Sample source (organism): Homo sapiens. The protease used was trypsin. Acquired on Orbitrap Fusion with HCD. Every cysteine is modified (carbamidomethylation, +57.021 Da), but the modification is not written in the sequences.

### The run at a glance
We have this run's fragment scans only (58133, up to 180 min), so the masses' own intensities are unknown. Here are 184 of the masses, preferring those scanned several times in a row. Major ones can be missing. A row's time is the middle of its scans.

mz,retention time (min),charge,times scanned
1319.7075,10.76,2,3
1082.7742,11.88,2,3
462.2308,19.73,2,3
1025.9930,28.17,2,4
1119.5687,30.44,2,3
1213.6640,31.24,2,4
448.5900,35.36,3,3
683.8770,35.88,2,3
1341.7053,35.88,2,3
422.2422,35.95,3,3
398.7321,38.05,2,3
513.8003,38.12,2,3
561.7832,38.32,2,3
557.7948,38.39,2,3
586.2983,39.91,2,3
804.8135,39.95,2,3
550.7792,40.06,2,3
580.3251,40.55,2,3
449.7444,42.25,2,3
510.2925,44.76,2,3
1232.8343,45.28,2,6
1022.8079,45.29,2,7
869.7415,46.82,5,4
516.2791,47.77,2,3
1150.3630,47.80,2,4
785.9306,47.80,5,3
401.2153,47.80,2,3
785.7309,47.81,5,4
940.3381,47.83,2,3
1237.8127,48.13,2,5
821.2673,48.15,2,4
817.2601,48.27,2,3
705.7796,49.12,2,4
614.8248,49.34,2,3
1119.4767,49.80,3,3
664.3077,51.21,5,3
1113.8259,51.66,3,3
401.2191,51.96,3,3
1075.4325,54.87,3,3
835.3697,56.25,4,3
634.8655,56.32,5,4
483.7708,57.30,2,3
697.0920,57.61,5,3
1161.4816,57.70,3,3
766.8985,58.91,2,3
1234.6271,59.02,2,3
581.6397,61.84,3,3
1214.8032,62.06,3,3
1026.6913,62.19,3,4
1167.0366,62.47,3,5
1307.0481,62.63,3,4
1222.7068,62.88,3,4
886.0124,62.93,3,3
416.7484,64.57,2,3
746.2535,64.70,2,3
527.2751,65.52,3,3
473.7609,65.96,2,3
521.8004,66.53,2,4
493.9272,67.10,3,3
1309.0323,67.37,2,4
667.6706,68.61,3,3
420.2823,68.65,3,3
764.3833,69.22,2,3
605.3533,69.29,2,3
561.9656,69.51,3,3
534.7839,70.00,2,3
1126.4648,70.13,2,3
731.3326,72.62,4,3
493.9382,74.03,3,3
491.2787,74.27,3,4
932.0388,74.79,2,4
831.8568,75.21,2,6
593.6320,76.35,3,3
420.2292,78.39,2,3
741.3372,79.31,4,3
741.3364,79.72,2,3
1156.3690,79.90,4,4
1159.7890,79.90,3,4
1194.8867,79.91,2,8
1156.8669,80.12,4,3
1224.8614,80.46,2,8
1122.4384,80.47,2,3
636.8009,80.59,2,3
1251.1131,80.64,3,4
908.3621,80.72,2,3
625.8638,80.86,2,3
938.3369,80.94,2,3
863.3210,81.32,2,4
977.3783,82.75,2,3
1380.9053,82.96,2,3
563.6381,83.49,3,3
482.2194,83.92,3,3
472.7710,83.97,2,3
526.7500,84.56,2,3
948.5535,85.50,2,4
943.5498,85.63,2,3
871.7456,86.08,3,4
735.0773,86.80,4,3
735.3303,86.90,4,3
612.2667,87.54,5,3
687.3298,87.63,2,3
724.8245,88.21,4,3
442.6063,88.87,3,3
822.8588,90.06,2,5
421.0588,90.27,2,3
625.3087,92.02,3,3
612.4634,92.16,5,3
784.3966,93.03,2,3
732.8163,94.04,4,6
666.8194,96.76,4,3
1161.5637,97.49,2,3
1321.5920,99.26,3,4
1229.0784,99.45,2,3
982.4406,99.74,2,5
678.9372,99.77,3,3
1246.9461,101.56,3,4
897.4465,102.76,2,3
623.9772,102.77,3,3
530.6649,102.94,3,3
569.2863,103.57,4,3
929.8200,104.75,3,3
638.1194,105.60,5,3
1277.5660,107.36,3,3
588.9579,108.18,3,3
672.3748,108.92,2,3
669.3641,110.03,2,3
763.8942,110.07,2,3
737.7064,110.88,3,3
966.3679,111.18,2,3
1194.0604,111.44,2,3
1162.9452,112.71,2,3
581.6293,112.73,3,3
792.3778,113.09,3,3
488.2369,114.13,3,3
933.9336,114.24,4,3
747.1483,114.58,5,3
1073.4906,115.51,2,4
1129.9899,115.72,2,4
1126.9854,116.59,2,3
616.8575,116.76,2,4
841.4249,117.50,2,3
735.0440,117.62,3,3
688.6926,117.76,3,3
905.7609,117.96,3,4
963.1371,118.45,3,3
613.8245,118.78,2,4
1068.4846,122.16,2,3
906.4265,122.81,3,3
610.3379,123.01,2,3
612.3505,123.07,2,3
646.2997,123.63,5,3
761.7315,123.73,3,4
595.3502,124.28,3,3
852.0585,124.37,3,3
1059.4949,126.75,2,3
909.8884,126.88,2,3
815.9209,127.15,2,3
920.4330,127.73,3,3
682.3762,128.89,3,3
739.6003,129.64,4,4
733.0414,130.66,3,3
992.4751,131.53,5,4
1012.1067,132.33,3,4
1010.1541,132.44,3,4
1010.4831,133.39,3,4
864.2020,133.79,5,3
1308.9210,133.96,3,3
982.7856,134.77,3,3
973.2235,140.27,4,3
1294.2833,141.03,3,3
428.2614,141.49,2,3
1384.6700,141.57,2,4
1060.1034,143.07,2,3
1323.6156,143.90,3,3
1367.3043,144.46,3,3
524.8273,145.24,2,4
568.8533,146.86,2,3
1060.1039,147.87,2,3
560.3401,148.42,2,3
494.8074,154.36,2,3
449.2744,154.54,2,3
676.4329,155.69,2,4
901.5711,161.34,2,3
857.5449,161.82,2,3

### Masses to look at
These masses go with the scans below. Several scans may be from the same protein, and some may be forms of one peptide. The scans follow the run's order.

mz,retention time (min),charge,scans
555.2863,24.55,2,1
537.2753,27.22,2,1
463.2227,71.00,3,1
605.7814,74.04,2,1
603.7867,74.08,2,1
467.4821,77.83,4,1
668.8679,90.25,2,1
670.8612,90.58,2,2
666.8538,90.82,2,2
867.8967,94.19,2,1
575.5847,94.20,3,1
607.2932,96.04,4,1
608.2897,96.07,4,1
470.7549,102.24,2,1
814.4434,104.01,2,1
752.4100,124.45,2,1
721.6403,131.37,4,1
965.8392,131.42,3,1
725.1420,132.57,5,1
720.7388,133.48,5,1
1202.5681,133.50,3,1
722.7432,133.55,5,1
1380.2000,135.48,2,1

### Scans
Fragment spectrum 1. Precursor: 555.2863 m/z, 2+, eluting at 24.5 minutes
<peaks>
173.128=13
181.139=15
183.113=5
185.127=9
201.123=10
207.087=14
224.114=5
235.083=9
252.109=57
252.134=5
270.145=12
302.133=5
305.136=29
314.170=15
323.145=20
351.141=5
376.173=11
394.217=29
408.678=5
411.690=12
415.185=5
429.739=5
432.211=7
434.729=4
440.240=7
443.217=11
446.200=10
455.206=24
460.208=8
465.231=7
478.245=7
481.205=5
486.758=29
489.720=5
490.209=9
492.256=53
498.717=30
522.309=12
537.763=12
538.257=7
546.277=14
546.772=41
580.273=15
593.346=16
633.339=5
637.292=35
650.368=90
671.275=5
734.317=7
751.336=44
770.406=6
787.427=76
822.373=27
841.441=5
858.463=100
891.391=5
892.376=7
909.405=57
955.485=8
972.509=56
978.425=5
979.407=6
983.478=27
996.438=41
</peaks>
Leading candidate: HNAHGAGNGLR[+6.0201]
Probability correct: 0.99
What each peak is: 858.463 = y9; 650.368 = y7; 787.427 = y8; 252.109 = b2; 972.509 = y10; 546.772 = prec-NH3++; 394.217 = y8++; 305.136 = b3-H2O; 486.758 = y10++; 323.145 = b3; 593.346 = y6; 181.139 = y1; 546.277 = prec-H2O++; 522.309 = y5; 235.083 = b2-NH3; 460.208 = b4; 955.485 = y10-NH3; 432.211 = a4; 478.245 = y10-NH3++; 770.406 = y8-NH3; 408.678 = b9++; 224.114 = a2; 841.441 = y9-NH3; 429.739 = y9++; 633.339 = y7-NH3

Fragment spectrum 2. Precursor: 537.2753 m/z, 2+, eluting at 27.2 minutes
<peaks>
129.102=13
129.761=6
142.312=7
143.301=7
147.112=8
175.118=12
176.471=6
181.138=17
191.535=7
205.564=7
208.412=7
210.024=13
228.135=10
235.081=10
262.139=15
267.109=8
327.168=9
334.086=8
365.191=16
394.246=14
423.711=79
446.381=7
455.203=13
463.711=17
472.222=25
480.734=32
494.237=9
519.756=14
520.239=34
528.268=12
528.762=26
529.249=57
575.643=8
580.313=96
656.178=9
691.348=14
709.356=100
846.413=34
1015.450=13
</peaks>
Leading candidate: INHEGEVNR[+6.0201]
Probability correct: 0.99
What each peak is: 709.356 = y6; 580.313 = y5; 423.711 = y7++; 846.413 = y7; 480.734 = y8++; 528.762 = prec-NH3++; 472.222 = y8-NH3++; 181.138 = y1; 365.191 = b3; 394.246 = y3; 691.348 = y6-H2O; 528.268 = prec-H2O++; 228.135 = b2; 494.237 = b4; 267.109 = int(HE)

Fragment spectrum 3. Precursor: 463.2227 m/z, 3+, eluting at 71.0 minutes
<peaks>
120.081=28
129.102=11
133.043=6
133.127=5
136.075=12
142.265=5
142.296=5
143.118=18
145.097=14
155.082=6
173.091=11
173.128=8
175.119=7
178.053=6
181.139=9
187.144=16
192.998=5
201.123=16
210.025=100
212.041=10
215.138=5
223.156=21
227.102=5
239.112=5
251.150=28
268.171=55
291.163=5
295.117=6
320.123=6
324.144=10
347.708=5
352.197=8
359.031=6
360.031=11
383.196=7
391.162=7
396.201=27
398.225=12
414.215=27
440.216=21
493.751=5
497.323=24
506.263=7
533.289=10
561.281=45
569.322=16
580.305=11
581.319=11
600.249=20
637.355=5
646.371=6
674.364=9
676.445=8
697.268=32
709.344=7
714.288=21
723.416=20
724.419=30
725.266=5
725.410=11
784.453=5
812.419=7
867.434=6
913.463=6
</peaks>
Leading candidate: HIYFINCGDSR[+6.0201]
Probability correct: 0.99
What each peak is: 268.171 = y2; 561.281 = b4; 697.268 = y6-NH3; 120.081 = F immonium; 251.150 = b2; 396.201 = b3-H2O; 414.215 = b3; 714.288 = y6; 440.216 = y4; 223.156 = a2; 600.249 = y5; 136.075 = Y immonium; 533.289 = a4; 674.364 = b5; 181.139 = y1; 383.196 = y3; 646.371 = a5; 133.043 = C(cam) immonium

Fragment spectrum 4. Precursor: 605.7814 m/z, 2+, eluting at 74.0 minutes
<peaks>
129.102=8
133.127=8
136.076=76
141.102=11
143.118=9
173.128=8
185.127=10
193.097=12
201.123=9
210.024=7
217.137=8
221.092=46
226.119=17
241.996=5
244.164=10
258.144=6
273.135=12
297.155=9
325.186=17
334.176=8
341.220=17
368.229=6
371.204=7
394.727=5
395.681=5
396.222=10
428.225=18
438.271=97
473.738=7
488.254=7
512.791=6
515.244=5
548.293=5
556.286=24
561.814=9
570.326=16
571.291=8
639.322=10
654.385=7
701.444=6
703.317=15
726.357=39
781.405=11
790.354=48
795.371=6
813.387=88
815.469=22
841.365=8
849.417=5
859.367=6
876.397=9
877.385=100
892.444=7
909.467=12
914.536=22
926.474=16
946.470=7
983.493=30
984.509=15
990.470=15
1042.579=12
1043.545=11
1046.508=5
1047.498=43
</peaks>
Leading candidate: YGLSSM[+15.9949]QGWR[+10.0083]
Probability correct: 0.99
What each peak is: 877.385 = y7; 813.387 = y7-CH4SO; 136.076 = Y immonium; 790.354 = y6; 221.092 = b2; 1047.498 = y9; 726.357 = y6-CH4SO; 983.493 = y9-CH4SO; 556.286 = y4; 428.225 = y3; 926.474 = y8-CH4SO; 990.470 = y8; 703.317 = y5; 193.097 = a2; 185.127 = y1; 639.322 = y5-CH4SO; 334.176 = b3; 371.204 = y2; 859.367 = y7-H2O; 258.144 = int(GLS); 515.244 = y9-H2O++; 395.681 = y6++

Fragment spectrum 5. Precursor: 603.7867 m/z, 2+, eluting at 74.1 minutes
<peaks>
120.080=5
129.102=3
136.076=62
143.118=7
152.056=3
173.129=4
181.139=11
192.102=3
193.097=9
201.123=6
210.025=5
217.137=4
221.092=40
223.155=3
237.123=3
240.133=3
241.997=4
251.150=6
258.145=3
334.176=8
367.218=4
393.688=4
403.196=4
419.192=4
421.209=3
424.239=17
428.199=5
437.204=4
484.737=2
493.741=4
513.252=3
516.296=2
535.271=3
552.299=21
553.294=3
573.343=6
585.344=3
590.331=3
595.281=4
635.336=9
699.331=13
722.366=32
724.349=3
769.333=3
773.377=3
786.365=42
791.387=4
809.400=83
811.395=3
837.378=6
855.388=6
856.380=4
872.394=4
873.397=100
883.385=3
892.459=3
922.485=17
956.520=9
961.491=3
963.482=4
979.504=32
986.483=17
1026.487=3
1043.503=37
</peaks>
Relative to scan 4, the neutral mass is about 3.99 Da lighter. Shared peaks include scan 4's b2 and b3. Moved by the same mass: scan 4's y1 to 181.139, y2 to 367.218, y3 to 424.239, y4 to 552.299, y5 to 699.331.
Leading candidate: YGLSSM[+15.9949]QGWR[+6.0201]
Probability correct: 0.99
What each peak is: 873.397 = y7; 809.400 = y7-CH4SO; 136.076 = Y immonium; 786.365 = y6; 221.092 = b2; 1043.503 = y9; 979.504 = y9-CH4SO; 722.366 = y6-CH4SO; 552.299 = y4; 424.239 = y3; 986.483 = y8; 922.485 = y8-CH4SO; 699.331 = y5; 181.139 = y1; 193.097 = a2; 635.336 = y5-CH4SO; 334.176 = b3; 201.123 = int(LS); 855.388 = y7-H2O; 428.199 = y7-H2O++; 493.741 = y8++; 437.204 = y7++; 173.129 = int(LS-CO); 403.196 = b4-H2O; 393.688 = y6++; 367.218 = y2; 535.271 = y4-NH3; 258.145 = int(GLS); 769.333 = y6-NH3; 421.209 = b4; 240.133 = int(GLS-H2O); 513.252 = y9-H2O++; 484.737 = y8-H2O++

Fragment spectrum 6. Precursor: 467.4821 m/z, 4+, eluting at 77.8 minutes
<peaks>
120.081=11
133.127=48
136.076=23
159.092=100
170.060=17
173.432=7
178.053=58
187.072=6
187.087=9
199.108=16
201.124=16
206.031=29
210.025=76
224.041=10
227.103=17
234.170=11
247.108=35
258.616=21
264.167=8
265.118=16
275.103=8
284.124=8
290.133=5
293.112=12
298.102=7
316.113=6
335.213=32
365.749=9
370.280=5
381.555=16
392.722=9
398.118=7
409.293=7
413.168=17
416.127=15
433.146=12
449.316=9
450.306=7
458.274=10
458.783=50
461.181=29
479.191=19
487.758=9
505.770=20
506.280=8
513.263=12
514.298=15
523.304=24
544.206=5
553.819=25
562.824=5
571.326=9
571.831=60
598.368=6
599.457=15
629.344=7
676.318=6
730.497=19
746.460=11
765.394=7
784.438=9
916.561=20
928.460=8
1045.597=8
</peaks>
Leading candidate: EYWMDPEGEMK[+4.0251]PGR[+6.0201]K[+4.0251]
Probability correct: 0.99
What each peak is: 159.092 = W immonium; 571.831 = y10++; 458.783 = y8++; 133.127 = y1-H2O; 461.181 = b3-H2O; 523.304 = y9++; 136.076 = Y immonium; 916.561 = y8; 479.191 = b3; 730.497 = y6; 227.103 = int(PE); 413.168 = int(PEGE); 381.555 = y10+++; 199.108 = int(PE-CO); 265.118 = a2; 599.457 = y5; 514.298 = y9-H2O++; 293.112 = b2; 234.170 = y4++; 365.749 = y6++; 1045.597 = y9; 275.103 = b2-H2O; 264.167 = int(MK[+4.0251]); 284.124 = int(PEG); 298.102 = int(EGE-H2O); 450.306 = y4-NH3; 629.344 = y11++; 187.072 = int(EG); 316.113 = int(EGE); 370.280 = y3; 562.824 = y10-H2O++; 544.206 = int(PEGEM)

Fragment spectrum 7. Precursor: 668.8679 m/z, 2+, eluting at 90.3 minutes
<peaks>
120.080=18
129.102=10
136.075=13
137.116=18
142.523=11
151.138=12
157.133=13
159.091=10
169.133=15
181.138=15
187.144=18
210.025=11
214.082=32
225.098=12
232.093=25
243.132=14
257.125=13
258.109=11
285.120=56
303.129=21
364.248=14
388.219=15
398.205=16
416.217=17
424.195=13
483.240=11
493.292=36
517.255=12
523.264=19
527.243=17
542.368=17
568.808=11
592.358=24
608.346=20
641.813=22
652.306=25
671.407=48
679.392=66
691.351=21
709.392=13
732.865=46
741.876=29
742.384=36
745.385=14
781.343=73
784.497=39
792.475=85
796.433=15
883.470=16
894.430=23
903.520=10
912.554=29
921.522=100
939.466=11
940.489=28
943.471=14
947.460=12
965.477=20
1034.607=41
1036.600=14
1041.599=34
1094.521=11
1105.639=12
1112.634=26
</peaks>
Leading candidate: SGSALELSVENVK[+4.0251]
Probability correct: 0.99
What each peak is: 921.522 = y8; 792.475 = y7; 679.392 = y6; 285.120 = b4-H2O; 1034.607 = y9; 493.292 = y4; 214.082 = b3-H2O; 232.093 = b3; 592.358 = y5; 303.129 = b4; 527.243 = b6-H2O; 416.217 = b5; 398.205 = b5-H2O; 388.219 = a5; 364.248 = y3; 151.138 = y1; 1105.639 = y10

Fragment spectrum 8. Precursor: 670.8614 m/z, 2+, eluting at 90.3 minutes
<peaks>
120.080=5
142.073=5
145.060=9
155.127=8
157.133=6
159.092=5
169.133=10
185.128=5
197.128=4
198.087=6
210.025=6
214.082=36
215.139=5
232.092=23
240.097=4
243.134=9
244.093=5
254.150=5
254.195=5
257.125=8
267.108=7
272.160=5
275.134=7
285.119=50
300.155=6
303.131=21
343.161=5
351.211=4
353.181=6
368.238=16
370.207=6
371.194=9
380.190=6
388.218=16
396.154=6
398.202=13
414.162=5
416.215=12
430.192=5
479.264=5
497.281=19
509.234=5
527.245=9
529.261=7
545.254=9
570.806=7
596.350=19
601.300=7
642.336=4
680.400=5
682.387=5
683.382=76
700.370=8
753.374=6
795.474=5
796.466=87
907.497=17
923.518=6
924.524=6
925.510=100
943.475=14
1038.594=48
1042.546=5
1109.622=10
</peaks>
Against scan 7, the neutral mass is about 3.99 Da heavier. The peaks in common include that scan's b3, b4 and b5. Moved by the same mass: that scan's y1 to 155.127, y3 to 368.238, y4 to 497.281, y5 to 596.350, y6 to 683.382.
Leading candidate: SGSALELSVENVK[+8.0142]
Probability correct: 0.99
What each peak is: 925.510 = y8; 796.466 = y7; 683.382 = y6; 285.119 = b4-H2O; 1038.594 = y9; 214.082 = b3-H2O; 232.092 = b3; 303.131 = b4; 596.350 = y5; 497.281 = y4; 907.497 = y8-H2O; 368.238 = y3; 388.218 = a5; 398.202 = b5-H2O; 416.215 = b5; 1109.622 = y10; 527.245 = b6-H2O; 545.254 = b6; 145.060 = b2; 243.134 = int(LE); 155.127 = y1; 275.134 = a4; 157.133 = int(AL-CO); 430.192 = int(SVEN); 254.195 = y2; 254.150 = int(SAL-H2O); 272.160 = int(SAL); 479.264 = y4-H2O; 343.161 = int(VEN); 244.093 = int(EN); 215.139 = int(LE-CO); 185.128 = int(AL); 351.211 = y3-NH3

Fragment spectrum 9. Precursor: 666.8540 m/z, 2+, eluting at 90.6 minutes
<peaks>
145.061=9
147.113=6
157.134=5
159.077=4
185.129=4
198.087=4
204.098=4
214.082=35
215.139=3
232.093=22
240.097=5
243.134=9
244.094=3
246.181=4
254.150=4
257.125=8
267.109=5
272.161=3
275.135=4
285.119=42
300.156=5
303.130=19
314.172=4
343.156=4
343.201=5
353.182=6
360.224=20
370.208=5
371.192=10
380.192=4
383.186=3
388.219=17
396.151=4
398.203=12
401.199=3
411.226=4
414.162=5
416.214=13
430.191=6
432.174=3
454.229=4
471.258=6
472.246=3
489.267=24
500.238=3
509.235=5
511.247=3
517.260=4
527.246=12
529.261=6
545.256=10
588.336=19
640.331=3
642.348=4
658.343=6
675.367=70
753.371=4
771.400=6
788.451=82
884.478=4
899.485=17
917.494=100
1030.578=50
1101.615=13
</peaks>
Relative to scan 7, the neutral mass is about 4.03 Da lighter. The peaks in common include scan 7's b3, b4 and b5. Shifted by that mass: scan 7's y1 to 147.113, y3 to 360.224, y4 to 489.267, y5 to 588.336, y6 to 675.367.
Leading candidate: SGSALELSVENVK
Probability correct: 0.99
What each peak is: 917.494 = y8; 788.451 = y7; 675.367 = y6; 1030.578 = y9; 285.119 = b4-H2O; 214.082 = b3-H2O; 489.267 = y4; 232.093 = b3; 360.224 = y3; 303.130 = b4; 588.336 = y5; 899.485 = y8-H2O; 388.219 = a5; 416.214 = b5; 1101.615 = y10; 398.203 = b5-H2O; 527.246 = b6-H2O; 545.256 = b6; 243.134 = int(LE); 145.061 = b2; 658.343 = b7; 471.258 = y4-H2O; 430.191 = int(SVEN); 147.113 = y1; 157.134 = int(AL-CO); 343.201 = y3-NH3; 314.172 = int(ALE); 275.135 = a4; 246.181 = y2; 517.260 = a6; 159.077 = int(SA); 254.150 = int(SAL-H2O); 204.098 = a3; 185.129 = int(AL); 244.094 = int(EN); 272.161 = int(SAL); 215.139 = int(LE-CO); 640.331 = b7-H2O

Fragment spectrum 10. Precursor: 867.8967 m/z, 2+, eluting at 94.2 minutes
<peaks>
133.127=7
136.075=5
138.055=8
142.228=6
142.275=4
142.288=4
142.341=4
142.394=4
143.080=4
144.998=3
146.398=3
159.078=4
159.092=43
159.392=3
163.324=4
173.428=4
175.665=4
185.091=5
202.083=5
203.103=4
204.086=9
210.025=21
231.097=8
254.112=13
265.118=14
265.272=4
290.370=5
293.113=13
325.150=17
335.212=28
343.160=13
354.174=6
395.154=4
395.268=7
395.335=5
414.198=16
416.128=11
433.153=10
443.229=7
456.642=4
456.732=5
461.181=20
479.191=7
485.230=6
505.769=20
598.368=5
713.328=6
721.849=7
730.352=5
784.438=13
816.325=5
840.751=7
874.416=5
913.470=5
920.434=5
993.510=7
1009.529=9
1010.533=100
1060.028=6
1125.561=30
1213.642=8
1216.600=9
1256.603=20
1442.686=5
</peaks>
Compared with scan 6, the neutral mass is about 132.12 Da lighter. Shared peaks include that scan's b2 and b3. Shifted by that mass, divided by the ion's charge: that scan's y6 to 598.368 (y5 here), y8 to 784.438 (y7 here), y9 to 913.470 (y8 here), y10++ to 505.769 (y9++ here).
Leading candidate: EYWMDPEGEMK[+4.0251]PGR[+6.0201]
Probability correct: 0.99
What each peak is: 1010.533 = y9; 159.092 = W immonium; 1125.561 = y10; 335.212 = y3; 461.181 = b3-H2O; 505.769 = y9++; 1256.603 = y11; 265.118 = a2; 784.438 = y7; 293.113 = b2; 433.153 = int(WMD); 721.849 = y12++; 479.191 = b3; 993.510 = y9-NH3; 713.328 = y12-NH3++; 598.368 = y5; 1442.686 = y12; 913.470 = y8; 136.075 = Y immonium

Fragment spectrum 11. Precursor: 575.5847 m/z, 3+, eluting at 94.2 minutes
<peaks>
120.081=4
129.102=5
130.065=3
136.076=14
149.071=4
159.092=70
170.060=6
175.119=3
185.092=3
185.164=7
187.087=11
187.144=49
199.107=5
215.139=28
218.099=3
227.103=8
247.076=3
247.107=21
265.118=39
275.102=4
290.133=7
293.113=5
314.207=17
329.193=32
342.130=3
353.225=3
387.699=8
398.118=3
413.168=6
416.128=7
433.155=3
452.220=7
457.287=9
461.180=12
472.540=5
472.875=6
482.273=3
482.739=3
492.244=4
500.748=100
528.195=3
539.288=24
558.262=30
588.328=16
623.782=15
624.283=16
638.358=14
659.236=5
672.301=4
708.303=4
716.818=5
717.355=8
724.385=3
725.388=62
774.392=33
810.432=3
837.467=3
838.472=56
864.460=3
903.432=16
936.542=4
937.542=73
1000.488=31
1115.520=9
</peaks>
Compared with scan 10, this peptide measures about 10.05 Da lighter. The peaks in common include that scan's b2. Shifted by that mass, divided by the ion's charge: scan 10's y5 to 588.328, y7 to 774.392, y8 to 903.432, y9 to 1000.488, y9++ to 500.748.
Leading candidate: EYWMDPEGEMKPGR
Probability correct: 0.99
What each peak is: 500.748 = y9++; 159.092 = W immonium; 265.118 = a2; 774.392 = y7; 329.193 = y3; 1000.488 = y9; 558.262 = y10++; 588.328 = y5; 903.432 = y8; 624.283 = y11++ isotope; 623.782 = y11++; 136.076 = Y immonium; 461.180 = b3-H2O; 1115.520 = y10; 457.287 = y4; 227.103 = int(PE); 387.699 = y7++; 452.220 = y8++; 413.168 = int(PEGE); 293.113 = b2; 716.818 = y12++; 199.107 = int(PE-CO); 275.102 = b2-H2O; 708.303 = y12-NH3++; 672.301 = int(PEGEMK); 175.119 = y1; 433.155 = int(WMD); 247.076 = int(MD); 342.130 = int(DPE)

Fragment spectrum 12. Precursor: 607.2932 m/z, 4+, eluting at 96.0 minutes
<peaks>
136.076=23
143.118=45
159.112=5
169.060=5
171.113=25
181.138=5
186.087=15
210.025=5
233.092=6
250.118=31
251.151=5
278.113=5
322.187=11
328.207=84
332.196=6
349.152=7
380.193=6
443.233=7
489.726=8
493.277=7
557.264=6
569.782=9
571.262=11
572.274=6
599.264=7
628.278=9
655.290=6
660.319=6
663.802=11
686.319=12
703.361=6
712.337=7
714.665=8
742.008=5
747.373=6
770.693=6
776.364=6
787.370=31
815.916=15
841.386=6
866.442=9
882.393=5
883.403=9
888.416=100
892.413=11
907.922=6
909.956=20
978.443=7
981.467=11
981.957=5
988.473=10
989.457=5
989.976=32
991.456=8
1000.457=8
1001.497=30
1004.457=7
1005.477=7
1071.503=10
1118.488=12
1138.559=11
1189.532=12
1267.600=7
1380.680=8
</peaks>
Leading candidate: VANYCSTHLLEHITTNEDFR[+6.0201]
Probability correct: 0.99
What each peak is: 888.416 = y7; 328.207 = y2; 143.118 = a2; 989.976 = y16++; 250.118 = int(NY-CO); 787.370 = y6; 1001.497 = y8; 171.113 = b2; 136.076 = Y immonium; 909.956 = y15++; 815.916 = y13++; 186.087 = int(AN); 686.319 = y5; 1138.559 = y9; 981.467 = y16-NH3++; 1071.503 = y17++; 569.782 = y9++; 866.442 = y14++; 1380.680 = y11; 714.665 = y17+++; 443.233 = y3; 349.152 = int(ANY); 1267.600 = y10; 493.277 = int(HLLE); 572.274 = y4; 776.364 = y19+++; 660.319 = y16+++; 380.193 = y9+++; 278.113 = int(NY); 251.151 = int(HL); 181.138 = y1

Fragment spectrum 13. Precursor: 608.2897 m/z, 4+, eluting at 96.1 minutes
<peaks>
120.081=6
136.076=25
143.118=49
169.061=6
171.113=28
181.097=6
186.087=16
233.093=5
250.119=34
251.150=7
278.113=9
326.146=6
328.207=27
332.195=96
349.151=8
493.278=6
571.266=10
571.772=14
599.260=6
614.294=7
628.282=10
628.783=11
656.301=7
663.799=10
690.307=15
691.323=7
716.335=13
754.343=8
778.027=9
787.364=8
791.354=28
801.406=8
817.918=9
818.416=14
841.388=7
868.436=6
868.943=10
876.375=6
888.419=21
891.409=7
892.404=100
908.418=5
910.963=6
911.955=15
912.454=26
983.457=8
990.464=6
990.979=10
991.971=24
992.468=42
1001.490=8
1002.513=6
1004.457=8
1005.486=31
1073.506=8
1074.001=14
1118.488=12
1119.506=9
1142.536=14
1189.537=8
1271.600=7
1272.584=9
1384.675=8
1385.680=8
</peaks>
Against scan 12, this peptide measures about 3.99 Da heavier. Shared peaks include that scan's b2. Shifted by that mass: scan 12's y2 to 332.195, y5 to 690.307, y6 to 791.354, y7 to 892.404, y8 to 1005.486.
Leading candidate: VANYCSTHLLEHITTNEDFR[+10.0083]
Probability correct: 0.99
What each peak is: 892.404 = y7; 332.195 = y2; 143.118 = a2; 992.468 = b17++; 250.119 = int(NY-CO); 1005.486 = y8; 791.354 = y6; 171.113 = b2; 912.454 = y15++ isotope; 136.076 = Y immonium; 991.971 = y16++; 186.087 = int(AN); 690.307 = y5; 911.955 = y15++; 571.772 = y9++; 1142.536 = y9; 818.416 = y13++ isotope; 1074.001 = y17++ isotope; 571.266 = b10-H2O++; 868.943 = y14++ isotope; 817.918 = y13++; 278.113 = int(NY); 1385.680 = y11 isotope; 1073.506 = y17++; 983.457 = b17-H2O++; 349.151 = int(ANY); 1384.675 = y11; 1271.600 = y10; 251.150 = int(HL); 868.436 = y14++; 493.278 = int(HLLE); 120.081 = F immonium; 326.146 = int(STH)

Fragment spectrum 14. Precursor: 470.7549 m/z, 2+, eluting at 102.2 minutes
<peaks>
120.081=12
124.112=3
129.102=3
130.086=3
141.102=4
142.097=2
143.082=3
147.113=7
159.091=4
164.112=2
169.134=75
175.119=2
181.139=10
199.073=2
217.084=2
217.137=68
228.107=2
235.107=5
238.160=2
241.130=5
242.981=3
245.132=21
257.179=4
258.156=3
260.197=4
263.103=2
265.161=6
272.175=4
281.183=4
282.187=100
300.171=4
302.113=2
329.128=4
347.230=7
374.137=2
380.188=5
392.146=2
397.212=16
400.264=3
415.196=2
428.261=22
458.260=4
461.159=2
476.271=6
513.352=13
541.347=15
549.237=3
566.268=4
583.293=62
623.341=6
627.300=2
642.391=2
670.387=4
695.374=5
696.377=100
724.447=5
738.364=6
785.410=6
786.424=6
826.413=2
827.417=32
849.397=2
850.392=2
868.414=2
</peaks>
Leading candidate: LMIWDTR[+6.0201]
Probability correct: 0.95
What each peak is: 696.377 = y5; 282.187 = y2; 217.137 = a2; 583.293 = y4; 827.417 = y6; 245.132 = b2; 397.212 = y3; 181.139 = y1; 265.161 = y2-NH3; 380.188 = y3-NH3; 272.175 = int(IW-CO); 300.171 = int(IW); 159.091 = W immonium; 566.268 = y4-NH3; 415.196 = int(IWD); 164.112 = y1-NH3; 217.084 = int(DT); 302.113 = int(WD); 199.073 = int(DT-H2O)

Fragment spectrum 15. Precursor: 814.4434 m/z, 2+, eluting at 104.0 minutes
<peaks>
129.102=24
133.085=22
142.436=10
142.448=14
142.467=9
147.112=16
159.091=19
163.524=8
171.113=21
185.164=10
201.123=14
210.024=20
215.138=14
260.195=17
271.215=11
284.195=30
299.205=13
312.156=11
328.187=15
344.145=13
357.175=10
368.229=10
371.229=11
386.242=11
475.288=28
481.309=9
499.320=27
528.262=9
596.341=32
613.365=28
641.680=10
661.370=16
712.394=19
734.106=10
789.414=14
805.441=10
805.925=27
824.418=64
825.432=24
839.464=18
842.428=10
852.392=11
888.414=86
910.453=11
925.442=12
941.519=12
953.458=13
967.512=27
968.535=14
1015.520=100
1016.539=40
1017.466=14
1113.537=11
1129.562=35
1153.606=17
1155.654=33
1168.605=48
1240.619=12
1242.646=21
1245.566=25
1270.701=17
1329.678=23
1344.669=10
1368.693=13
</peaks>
Leading candidate: KGISLNPEQWSQLK
Probability correct: 0.99
What each peak is: 1015.520 = y8; 1129.562 = y9; 596.341 = b6-NH3; 475.288 = y4; 613.365 = b6; 499.320 = b5; 805.925 = prec-NH3++; 967.512 = b9; 129.102 = y1-H2O; 1329.678 = y11; 171.113 = int(GI); 1242.646 = y10; 159.091 = W immonium; 839.464 = b8; 1153.606 = b10; 260.195 = y2; 147.112 = y1; 661.370 = y5; 201.123 = int(IS); 789.414 = y6; 299.205 = b3; 1368.693 = b12; 1240.619 = b11; 371.229 = y3-NH3; 271.215 = a3; 386.242 = b4; 805.441 = prec-H2O++; 368.229 = b4-H2O; 481.309 = b5-H2O

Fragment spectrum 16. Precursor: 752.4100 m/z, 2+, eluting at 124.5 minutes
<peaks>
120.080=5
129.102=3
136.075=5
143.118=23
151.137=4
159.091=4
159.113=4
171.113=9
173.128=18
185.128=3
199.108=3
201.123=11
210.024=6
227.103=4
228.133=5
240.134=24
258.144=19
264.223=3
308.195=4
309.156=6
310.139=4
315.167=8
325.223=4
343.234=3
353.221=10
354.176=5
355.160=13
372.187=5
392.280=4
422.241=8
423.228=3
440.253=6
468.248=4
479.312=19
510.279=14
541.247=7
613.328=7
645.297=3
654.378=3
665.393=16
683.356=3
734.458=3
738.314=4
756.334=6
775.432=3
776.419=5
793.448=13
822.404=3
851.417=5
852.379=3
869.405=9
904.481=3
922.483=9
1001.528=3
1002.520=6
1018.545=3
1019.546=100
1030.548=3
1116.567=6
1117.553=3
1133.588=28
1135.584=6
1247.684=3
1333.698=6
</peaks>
Leading candidate: GISLNPEQWSQLK[+4.0251]
Probability correct: 0.99
What each peak is: 1019.546 = y8; 1133.588 = y9; 240.134 = b3-H2O; 143.118 = a2; 479.312 = y4; 258.144 = b3; 173.128 = int(IS-CO); 665.393 = y5; 510.279 = y8++; 793.448 = y6; 355.160 = int(PEQ); 201.123 = int(IS); 353.221 = b4-H2O; 922.483 = y7; 171.113 = b2; 315.167 = int(SLN); 1002.520 = y8-NH3; 1333.698 = y11; 756.334 = int(PEQWSQ); 1116.567 = y9-NH3; 776.419 = y6-NH3; 228.133 = int(LN); 159.091 = W immonium; 151.137 = y1; 227.103 = int(PE); 468.248 = b5-NH3; 392.280 = y3; 775.432 = y6-H2O; 904.481 = y7-H2O; 264.223 = y2; 1001.528 = y8-H2O; 822.404 = b8-NH3; 199.108 = int(PE-CO)

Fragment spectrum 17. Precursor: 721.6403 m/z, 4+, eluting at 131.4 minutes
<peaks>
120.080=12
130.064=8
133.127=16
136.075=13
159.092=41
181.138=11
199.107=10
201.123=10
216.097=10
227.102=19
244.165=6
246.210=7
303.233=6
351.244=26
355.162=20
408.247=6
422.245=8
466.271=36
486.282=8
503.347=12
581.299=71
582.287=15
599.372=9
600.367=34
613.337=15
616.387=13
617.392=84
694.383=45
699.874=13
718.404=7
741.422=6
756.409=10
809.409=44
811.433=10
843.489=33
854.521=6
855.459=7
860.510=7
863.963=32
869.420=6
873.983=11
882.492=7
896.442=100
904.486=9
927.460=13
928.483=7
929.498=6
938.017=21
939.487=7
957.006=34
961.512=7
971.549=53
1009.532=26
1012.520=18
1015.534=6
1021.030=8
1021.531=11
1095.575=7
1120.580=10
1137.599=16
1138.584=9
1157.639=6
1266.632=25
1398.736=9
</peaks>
Leading candidate: K[+4.0251]GISLNPEQWSQLK[+4.0251]EQISDIDDAVR[+6.0201]
Probability correct: 0.99
What each peak is: 896.442 = y8; 617.392 = b6; 581.299 = y5; 971.549 = b9; 694.383 = y6; 809.409 = y7; 159.092 = W immonium; 466.271 = y4; 957.006 = y16++; 600.367 = b6-NH3; 843.489 = b8; 863.963 = y15++; 351.244 = y3; 1009.532 = y9; 1266.632 = y11; 938.017 = b16++; 355.162 = int(PEQ); 227.102 = int(PE); 1012.520 = y17-NH3++; 1137.599 = y10; 699.874 = y12++; 503.347 = b5; 873.983 = b15++; 1021.531 = y17++ isotope; 181.138 = y1; 199.107 = int(PE-CO); 201.123 = int(IS); 756.409 = y13++; 216.097 = int(SQ); 1120.580 = y10-NH3; 811.433 = y14-H2O++; 1398.736 = y12; 599.372 = b6-H2O; 486.282 = b9++; 1021.030 = y17++; 422.245 = b8++; 855.459 = y15-NH3++; 1095.575 = b19++; 246.210 = int(LK[+4.0251]); 929.498 = b16-NH3++; 303.233 = b3; 1157.639 = b10

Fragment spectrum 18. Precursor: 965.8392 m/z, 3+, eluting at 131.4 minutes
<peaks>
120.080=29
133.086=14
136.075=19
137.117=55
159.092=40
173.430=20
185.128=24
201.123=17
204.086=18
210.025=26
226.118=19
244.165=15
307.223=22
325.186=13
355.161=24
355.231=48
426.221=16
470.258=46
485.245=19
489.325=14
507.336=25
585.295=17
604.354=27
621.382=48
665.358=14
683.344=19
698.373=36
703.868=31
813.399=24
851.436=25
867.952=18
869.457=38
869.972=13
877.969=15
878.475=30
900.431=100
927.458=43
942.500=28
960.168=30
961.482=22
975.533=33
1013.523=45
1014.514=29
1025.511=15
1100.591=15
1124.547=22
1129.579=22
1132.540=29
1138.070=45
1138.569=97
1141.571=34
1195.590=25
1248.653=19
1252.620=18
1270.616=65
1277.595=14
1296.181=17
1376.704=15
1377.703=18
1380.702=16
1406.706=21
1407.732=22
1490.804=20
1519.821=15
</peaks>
Leading candidate: K[+8.0142]GISLNPEQWSQLK[+8.0142]EQISDIDDAVR[+10.0083]
Probability correct: 0.99
What each peak is: 900.431 = y8; 1138.569 = y19++ isotope; 1270.616 = y11; 621.382 = b6; 355.231 = y3; 470.258 = y4; 1013.523 = y9; 1138.070 = y19++; 159.092 = W immonium; 869.457 = b15-NH3++; 698.373 = y6; 1141.571 = y10; 975.533 = b9; 703.868 = y12++; 878.475 = b15++ isotope; 960.168 = prec-NH3+++; 604.354 = b6-NH3; 507.336 = b5; 813.399 = y7; 355.161 = int(PEQ); 185.128 = y1; 307.223 = b3; 1124.547 = y10-NH3; 1406.706 = y12; 1248.653 = b11; 1252.620 = y11-H2O; 1377.703 = b12 isotope; 867.952 = y15++; 585.295 = y5; 201.123 = int(IS); 1519.821 = y13; 877.969 = b15++; 1376.704 = b12; 489.325 = b5-H2O; 325.186 = int(LNP)

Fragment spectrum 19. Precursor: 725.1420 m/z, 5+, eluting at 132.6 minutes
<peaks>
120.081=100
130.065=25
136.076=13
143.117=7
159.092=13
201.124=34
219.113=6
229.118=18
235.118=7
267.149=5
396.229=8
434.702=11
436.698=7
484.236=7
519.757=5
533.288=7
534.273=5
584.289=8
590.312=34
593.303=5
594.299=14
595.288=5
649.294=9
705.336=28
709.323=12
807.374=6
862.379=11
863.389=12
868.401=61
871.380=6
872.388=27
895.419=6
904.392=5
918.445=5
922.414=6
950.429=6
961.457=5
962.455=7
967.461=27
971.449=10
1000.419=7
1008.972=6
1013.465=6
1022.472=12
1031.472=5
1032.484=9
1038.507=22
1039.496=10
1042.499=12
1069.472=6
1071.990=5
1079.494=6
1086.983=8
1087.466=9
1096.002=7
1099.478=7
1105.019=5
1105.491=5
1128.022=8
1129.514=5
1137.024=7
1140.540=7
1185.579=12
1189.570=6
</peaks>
Leading candidate: VEM[+15.9949]EDAHTAVVGIPHGLEDWSFFAVYDGHAGSR[+6.0201]
Probability correct: 0.85
Alternative assignments: VEMEDAH[+15.9949]TAVVGIPHGLEDWSFFAVYDGHAGSR[+6.0201] [0.05]
The fragments leave the site open.
What each peak is (best match): 120.081 = F immonium; 868.401 = y8; 590.312 = y6; 201.124 = a2; 705.336 = y7; 967.461 = y9; 1038.507 = y10; 229.118 = b2; 136.076 = Y immonium; 159.092 = W immonium; 1185.579 = y11; 434.702 = y8++; 649.294 = int(PHGLED); 396.229 = y4; 584.289 = y11-H2O++; 1000.419 = b9; 484.236 = y9++; 1099.478 = b10; 533.288 = y5; 235.118 = int(PH); 950.429 = y9-NH3; 1008.972 = b19++; 219.113 = int(FA); 267.149 = y5++; 519.757 = y10++; 593.303 = y11++

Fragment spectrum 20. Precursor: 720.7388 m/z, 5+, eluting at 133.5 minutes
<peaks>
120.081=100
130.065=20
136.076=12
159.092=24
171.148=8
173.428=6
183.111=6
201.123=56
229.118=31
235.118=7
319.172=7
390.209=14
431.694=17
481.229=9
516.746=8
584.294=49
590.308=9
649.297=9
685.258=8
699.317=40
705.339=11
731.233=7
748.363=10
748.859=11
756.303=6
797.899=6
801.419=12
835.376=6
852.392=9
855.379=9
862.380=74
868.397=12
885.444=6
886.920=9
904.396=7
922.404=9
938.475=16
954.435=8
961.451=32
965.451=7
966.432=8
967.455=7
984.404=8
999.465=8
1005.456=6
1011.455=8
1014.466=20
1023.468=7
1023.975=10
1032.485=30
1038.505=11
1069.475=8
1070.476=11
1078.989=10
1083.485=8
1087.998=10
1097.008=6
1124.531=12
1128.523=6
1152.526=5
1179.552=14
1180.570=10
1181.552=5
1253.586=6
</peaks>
Leading candidate: VEMEDAHTAVVGIPHGLEDWSFFAVYDGHAGSR
Probability correct: 0.90
What each peak is: 120.081 = F immonium; 862.380 = y8; 201.123 = a2; 584.294 = y6; 699.317 = y7; 961.451 = y9; 229.118 = b2; 1032.485 = y10; 159.092 = W immonium; 1014.466 = y10-H2O; 431.694 = y8++; 390.209 = y4; 1179.552 = y11; 136.076 = Y immonium; 922.404 = y16++; 481.229 = y9++; 649.297 = int(PHGLED); 1083.485 = b10; 984.404 = b9; 516.746 = y10++; 319.172 = y3; 235.118 = int(PH); 1128.523 = b21-H2O++

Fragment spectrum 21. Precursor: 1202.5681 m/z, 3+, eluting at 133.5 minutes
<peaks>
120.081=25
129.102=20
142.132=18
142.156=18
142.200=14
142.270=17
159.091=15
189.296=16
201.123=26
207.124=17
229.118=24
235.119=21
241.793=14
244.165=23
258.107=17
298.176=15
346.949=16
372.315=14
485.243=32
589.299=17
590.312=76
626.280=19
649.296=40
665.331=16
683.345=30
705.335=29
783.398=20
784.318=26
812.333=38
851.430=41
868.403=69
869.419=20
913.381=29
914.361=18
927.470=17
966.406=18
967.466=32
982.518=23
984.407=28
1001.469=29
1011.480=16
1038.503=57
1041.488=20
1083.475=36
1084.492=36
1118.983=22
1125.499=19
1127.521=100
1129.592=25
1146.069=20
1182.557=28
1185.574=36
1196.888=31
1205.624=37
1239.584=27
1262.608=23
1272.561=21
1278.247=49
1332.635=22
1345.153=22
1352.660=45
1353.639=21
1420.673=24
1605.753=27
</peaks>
Against scan 20, this peptide measures about 6.02 Da heavier. Recurring here: scan 20's b2, b9 and b10. Shifted by that mass: that scan's y6 to 590.312, y7 to 705.335, y8 to 868.403, y9 to 967.466, y10 to 1038.503.
Leading candidate: VEMEDAHTAVVGIPHGLEDWSFFAVYDGHAGSR[+6.0201]
Probability correct: 0.99
What each peak is: 1127.521 = y20++; 590.312 = y6; 868.403 = y8; 1038.503 = y10; 1352.660 = b13; 649.296 = int(PHGLED); 812.333 = b7; 1185.574 = y11; 1083.475 = b10; 967.466 = y9; 1196.888 = prec-NH3+++; 705.335 = y7; 913.381 = b8; 1001.469 = y18-H2O++; 1182.557 = b11; 984.407 = b9; 1605.753 = y14; 1239.584 = b12; 201.123 = a2; 120.081 = F immonium; 229.118 = b2; 1332.635 = y12; 235.119 = int(PH); 966.406 = b9-H2O; 207.124 = int(PH-CO); 159.091 = W immonium

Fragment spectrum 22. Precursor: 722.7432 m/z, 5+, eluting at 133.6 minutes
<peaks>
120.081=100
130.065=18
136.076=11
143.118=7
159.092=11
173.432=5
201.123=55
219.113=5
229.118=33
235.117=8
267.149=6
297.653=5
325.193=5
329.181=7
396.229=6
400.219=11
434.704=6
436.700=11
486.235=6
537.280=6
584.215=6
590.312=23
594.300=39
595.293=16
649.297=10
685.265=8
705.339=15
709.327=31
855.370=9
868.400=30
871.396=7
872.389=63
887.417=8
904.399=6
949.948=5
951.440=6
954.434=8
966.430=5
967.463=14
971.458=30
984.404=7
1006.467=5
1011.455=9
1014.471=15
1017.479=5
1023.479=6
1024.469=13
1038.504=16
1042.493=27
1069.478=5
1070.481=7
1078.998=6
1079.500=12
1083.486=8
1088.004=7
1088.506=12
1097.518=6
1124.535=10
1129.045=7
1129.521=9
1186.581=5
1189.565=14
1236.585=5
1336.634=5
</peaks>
Compared with scan 20, the neutral mass is about 10.02 Da heavier. Shared peaks include scan 20's b2, b9 and b10. Shifted by that mass, divided by the ion's charge: scan 20's y7 to 709.327, y8 to 872.389, y8++ to 436.700, y9 to 971.458, y9++ to 486.235.
Leading candidate: VEMEDAHTAVVGIPHGLEDWSFFAVYDGHAGSR[+10.0083]
Probability correct: 0.90
What each peak is: 120.081 = F immonium; 872.389 = y8; 201.123 = a2; 594.300 = y6; 229.118 = b2; 709.327 = y7; 971.458 = y9; 1042.493 = y10; 595.293 = y11++; 1189.565 = y11; 400.219 = y4; 159.092 = W immonium; 436.700 = y8++; 136.076 = Y immonium; 649.297 = int(PHGLED); 855.370 = y8-NH3; 1129.521 = y20++; 954.434 = y9-NH3; 235.117 = int(PH); 1083.486 = b10; 329.181 = y3; 984.404 = b9; 537.280 = y5; 486.235 = y9++; 219.113 = int(FA); 1336.634 = y12; 297.653 = y6++

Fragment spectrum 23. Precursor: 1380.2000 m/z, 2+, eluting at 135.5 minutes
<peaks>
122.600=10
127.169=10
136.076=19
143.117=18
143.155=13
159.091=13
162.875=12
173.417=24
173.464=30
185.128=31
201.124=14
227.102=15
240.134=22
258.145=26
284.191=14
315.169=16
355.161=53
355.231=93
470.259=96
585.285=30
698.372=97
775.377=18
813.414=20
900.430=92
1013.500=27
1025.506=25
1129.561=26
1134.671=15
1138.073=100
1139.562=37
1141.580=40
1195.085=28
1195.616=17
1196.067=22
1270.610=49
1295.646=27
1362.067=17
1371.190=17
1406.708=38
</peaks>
Relative to scan 18, this peptide measures about 136.11 Da lighter. The peaks in common include scan 18's y4, y5, y6, y8, y10, y11, y12 and y19++.
Leading candidate: GISLNPEQWSQLK[+8.0142]EQISDIDDAVR[+10.0083]
Probability correct: 0.99
What each peak is: 1138.073 = y19++; 698.372 = y6; 470.259 = y4; 355.231 = y3; 900.430 = y8; 355.161 = int(PEQ); 1270.610 = y11; 1141.580 = y10; 1406.708 = y12; 185.128 = y1; 585.285 = y5; 1195.085 = y20++; 1013.500 = y9; 258.145 = b3; 1129.561 = y19-NH3++; 1025.506 = b9; 240.134 = b3-H2O; 143.117 = a2; 1371.190 = prec-H2O++; 227.102 = int(PE); 284.191 = y2; 201.124 = int(IS); 159.091 = W immonium

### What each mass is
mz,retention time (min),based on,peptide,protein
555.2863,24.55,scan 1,HNAHGAGNGLR[+6.0201],PPM1B
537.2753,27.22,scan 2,INHEGEVNR[+6.0201],RBBP4 (or a close relative)
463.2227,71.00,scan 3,HIYFINCGDSR[+6.0201],PPM1B
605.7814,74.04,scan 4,YGLSSM[+15.9949]QGWR[+10.0083],PPM1B (or a close relative)
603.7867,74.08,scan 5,YGLSSM[+15.9949]QGWR[+6.0201],PPM1B (or a close relative)
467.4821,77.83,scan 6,EYWMDPEGEMK[+4.0251]PGR[+6.0201]K[+4.0251],SUB1
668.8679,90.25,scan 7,SGSALELSVENVK[+4.0251],PPM1B
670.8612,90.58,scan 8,SGSALELSVENVK[+8.0142],PPM1B
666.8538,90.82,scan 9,SGSALELSVENVK,PPM1B
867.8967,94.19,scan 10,EYWMDPEGEMK[+4.0251]PGR[+6.0201],SUB1
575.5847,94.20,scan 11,EYWMDPEGEMKPGR,SUB1
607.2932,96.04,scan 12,VANYCSTHLLEHITTNEDFR[+6.0201],PPM1B
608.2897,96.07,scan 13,VANYCSTHLLEHITTNEDFR[+10.0083],PPM1B
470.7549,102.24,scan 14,LMIWDTR[+6.0201],RBBP4 (or a close relative)
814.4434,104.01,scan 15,KGISLNPEQWSQLK,SUB1
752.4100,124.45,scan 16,GISLNPEQWSQLK[+4.0251],SUB1
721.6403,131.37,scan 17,K[+4.0251]GISLNPEQWSQLK[+4.0251]EQISDIDDAVR[+6.0201],SUB1
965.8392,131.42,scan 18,K[+8.0142]GISLNPEQWSQLK[+8.0142]EQISDIDDAVR[+10.0083],SUB1
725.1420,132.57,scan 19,VEM[+15.9949]EDAHTAVVGIPHGLEDWSFFAVYDGHAGSR[+6.0201] (site uncertain),PPM1B
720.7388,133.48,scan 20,VEMEDAHTAVVGIPHGLEDWSFFAVYDGHAGSR,PPM1B
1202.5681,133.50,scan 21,VEMEDAHTAVVGIPHGLEDWSFFAVYDGHAGSR[+6.0201],PPM1B
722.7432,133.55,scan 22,VEMEDAHTAVVGIPHGLEDWSFFAVYDGHAGSR[+10.0083],PPM1B
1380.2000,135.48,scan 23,GISLNPEQWSQLK[+8.0142]EQISDIDDAVR[+10.0083],SUB1

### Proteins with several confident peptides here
- Scans 1, 3, 4, 5, 7, 8, 9, 12, 13, 19, 20, 21 and 22: 6 peptides of Protein phosphatase 1B (PPM1B, O75688). These scans cover residues 13-86, 91-103 and 143-153 of its 479 residues. 1 of the peptides could also come from a close relative.
- Scans 2 and 14: 2 peptides of Histone-binding protein RBBP4 (RBBP4, Q09028). These scans cover residues 121-129 and 252-258 of its 425 residues. Each could also come from a close relative.
- Scans 6, 10, 11, 15, 16, 17, 18 and 23: 6 peptides of Activated RNA polymerase II transcriptional coactivator p15 (SUB1, P53999). These scans cover residues 87-125 of its 127 residues.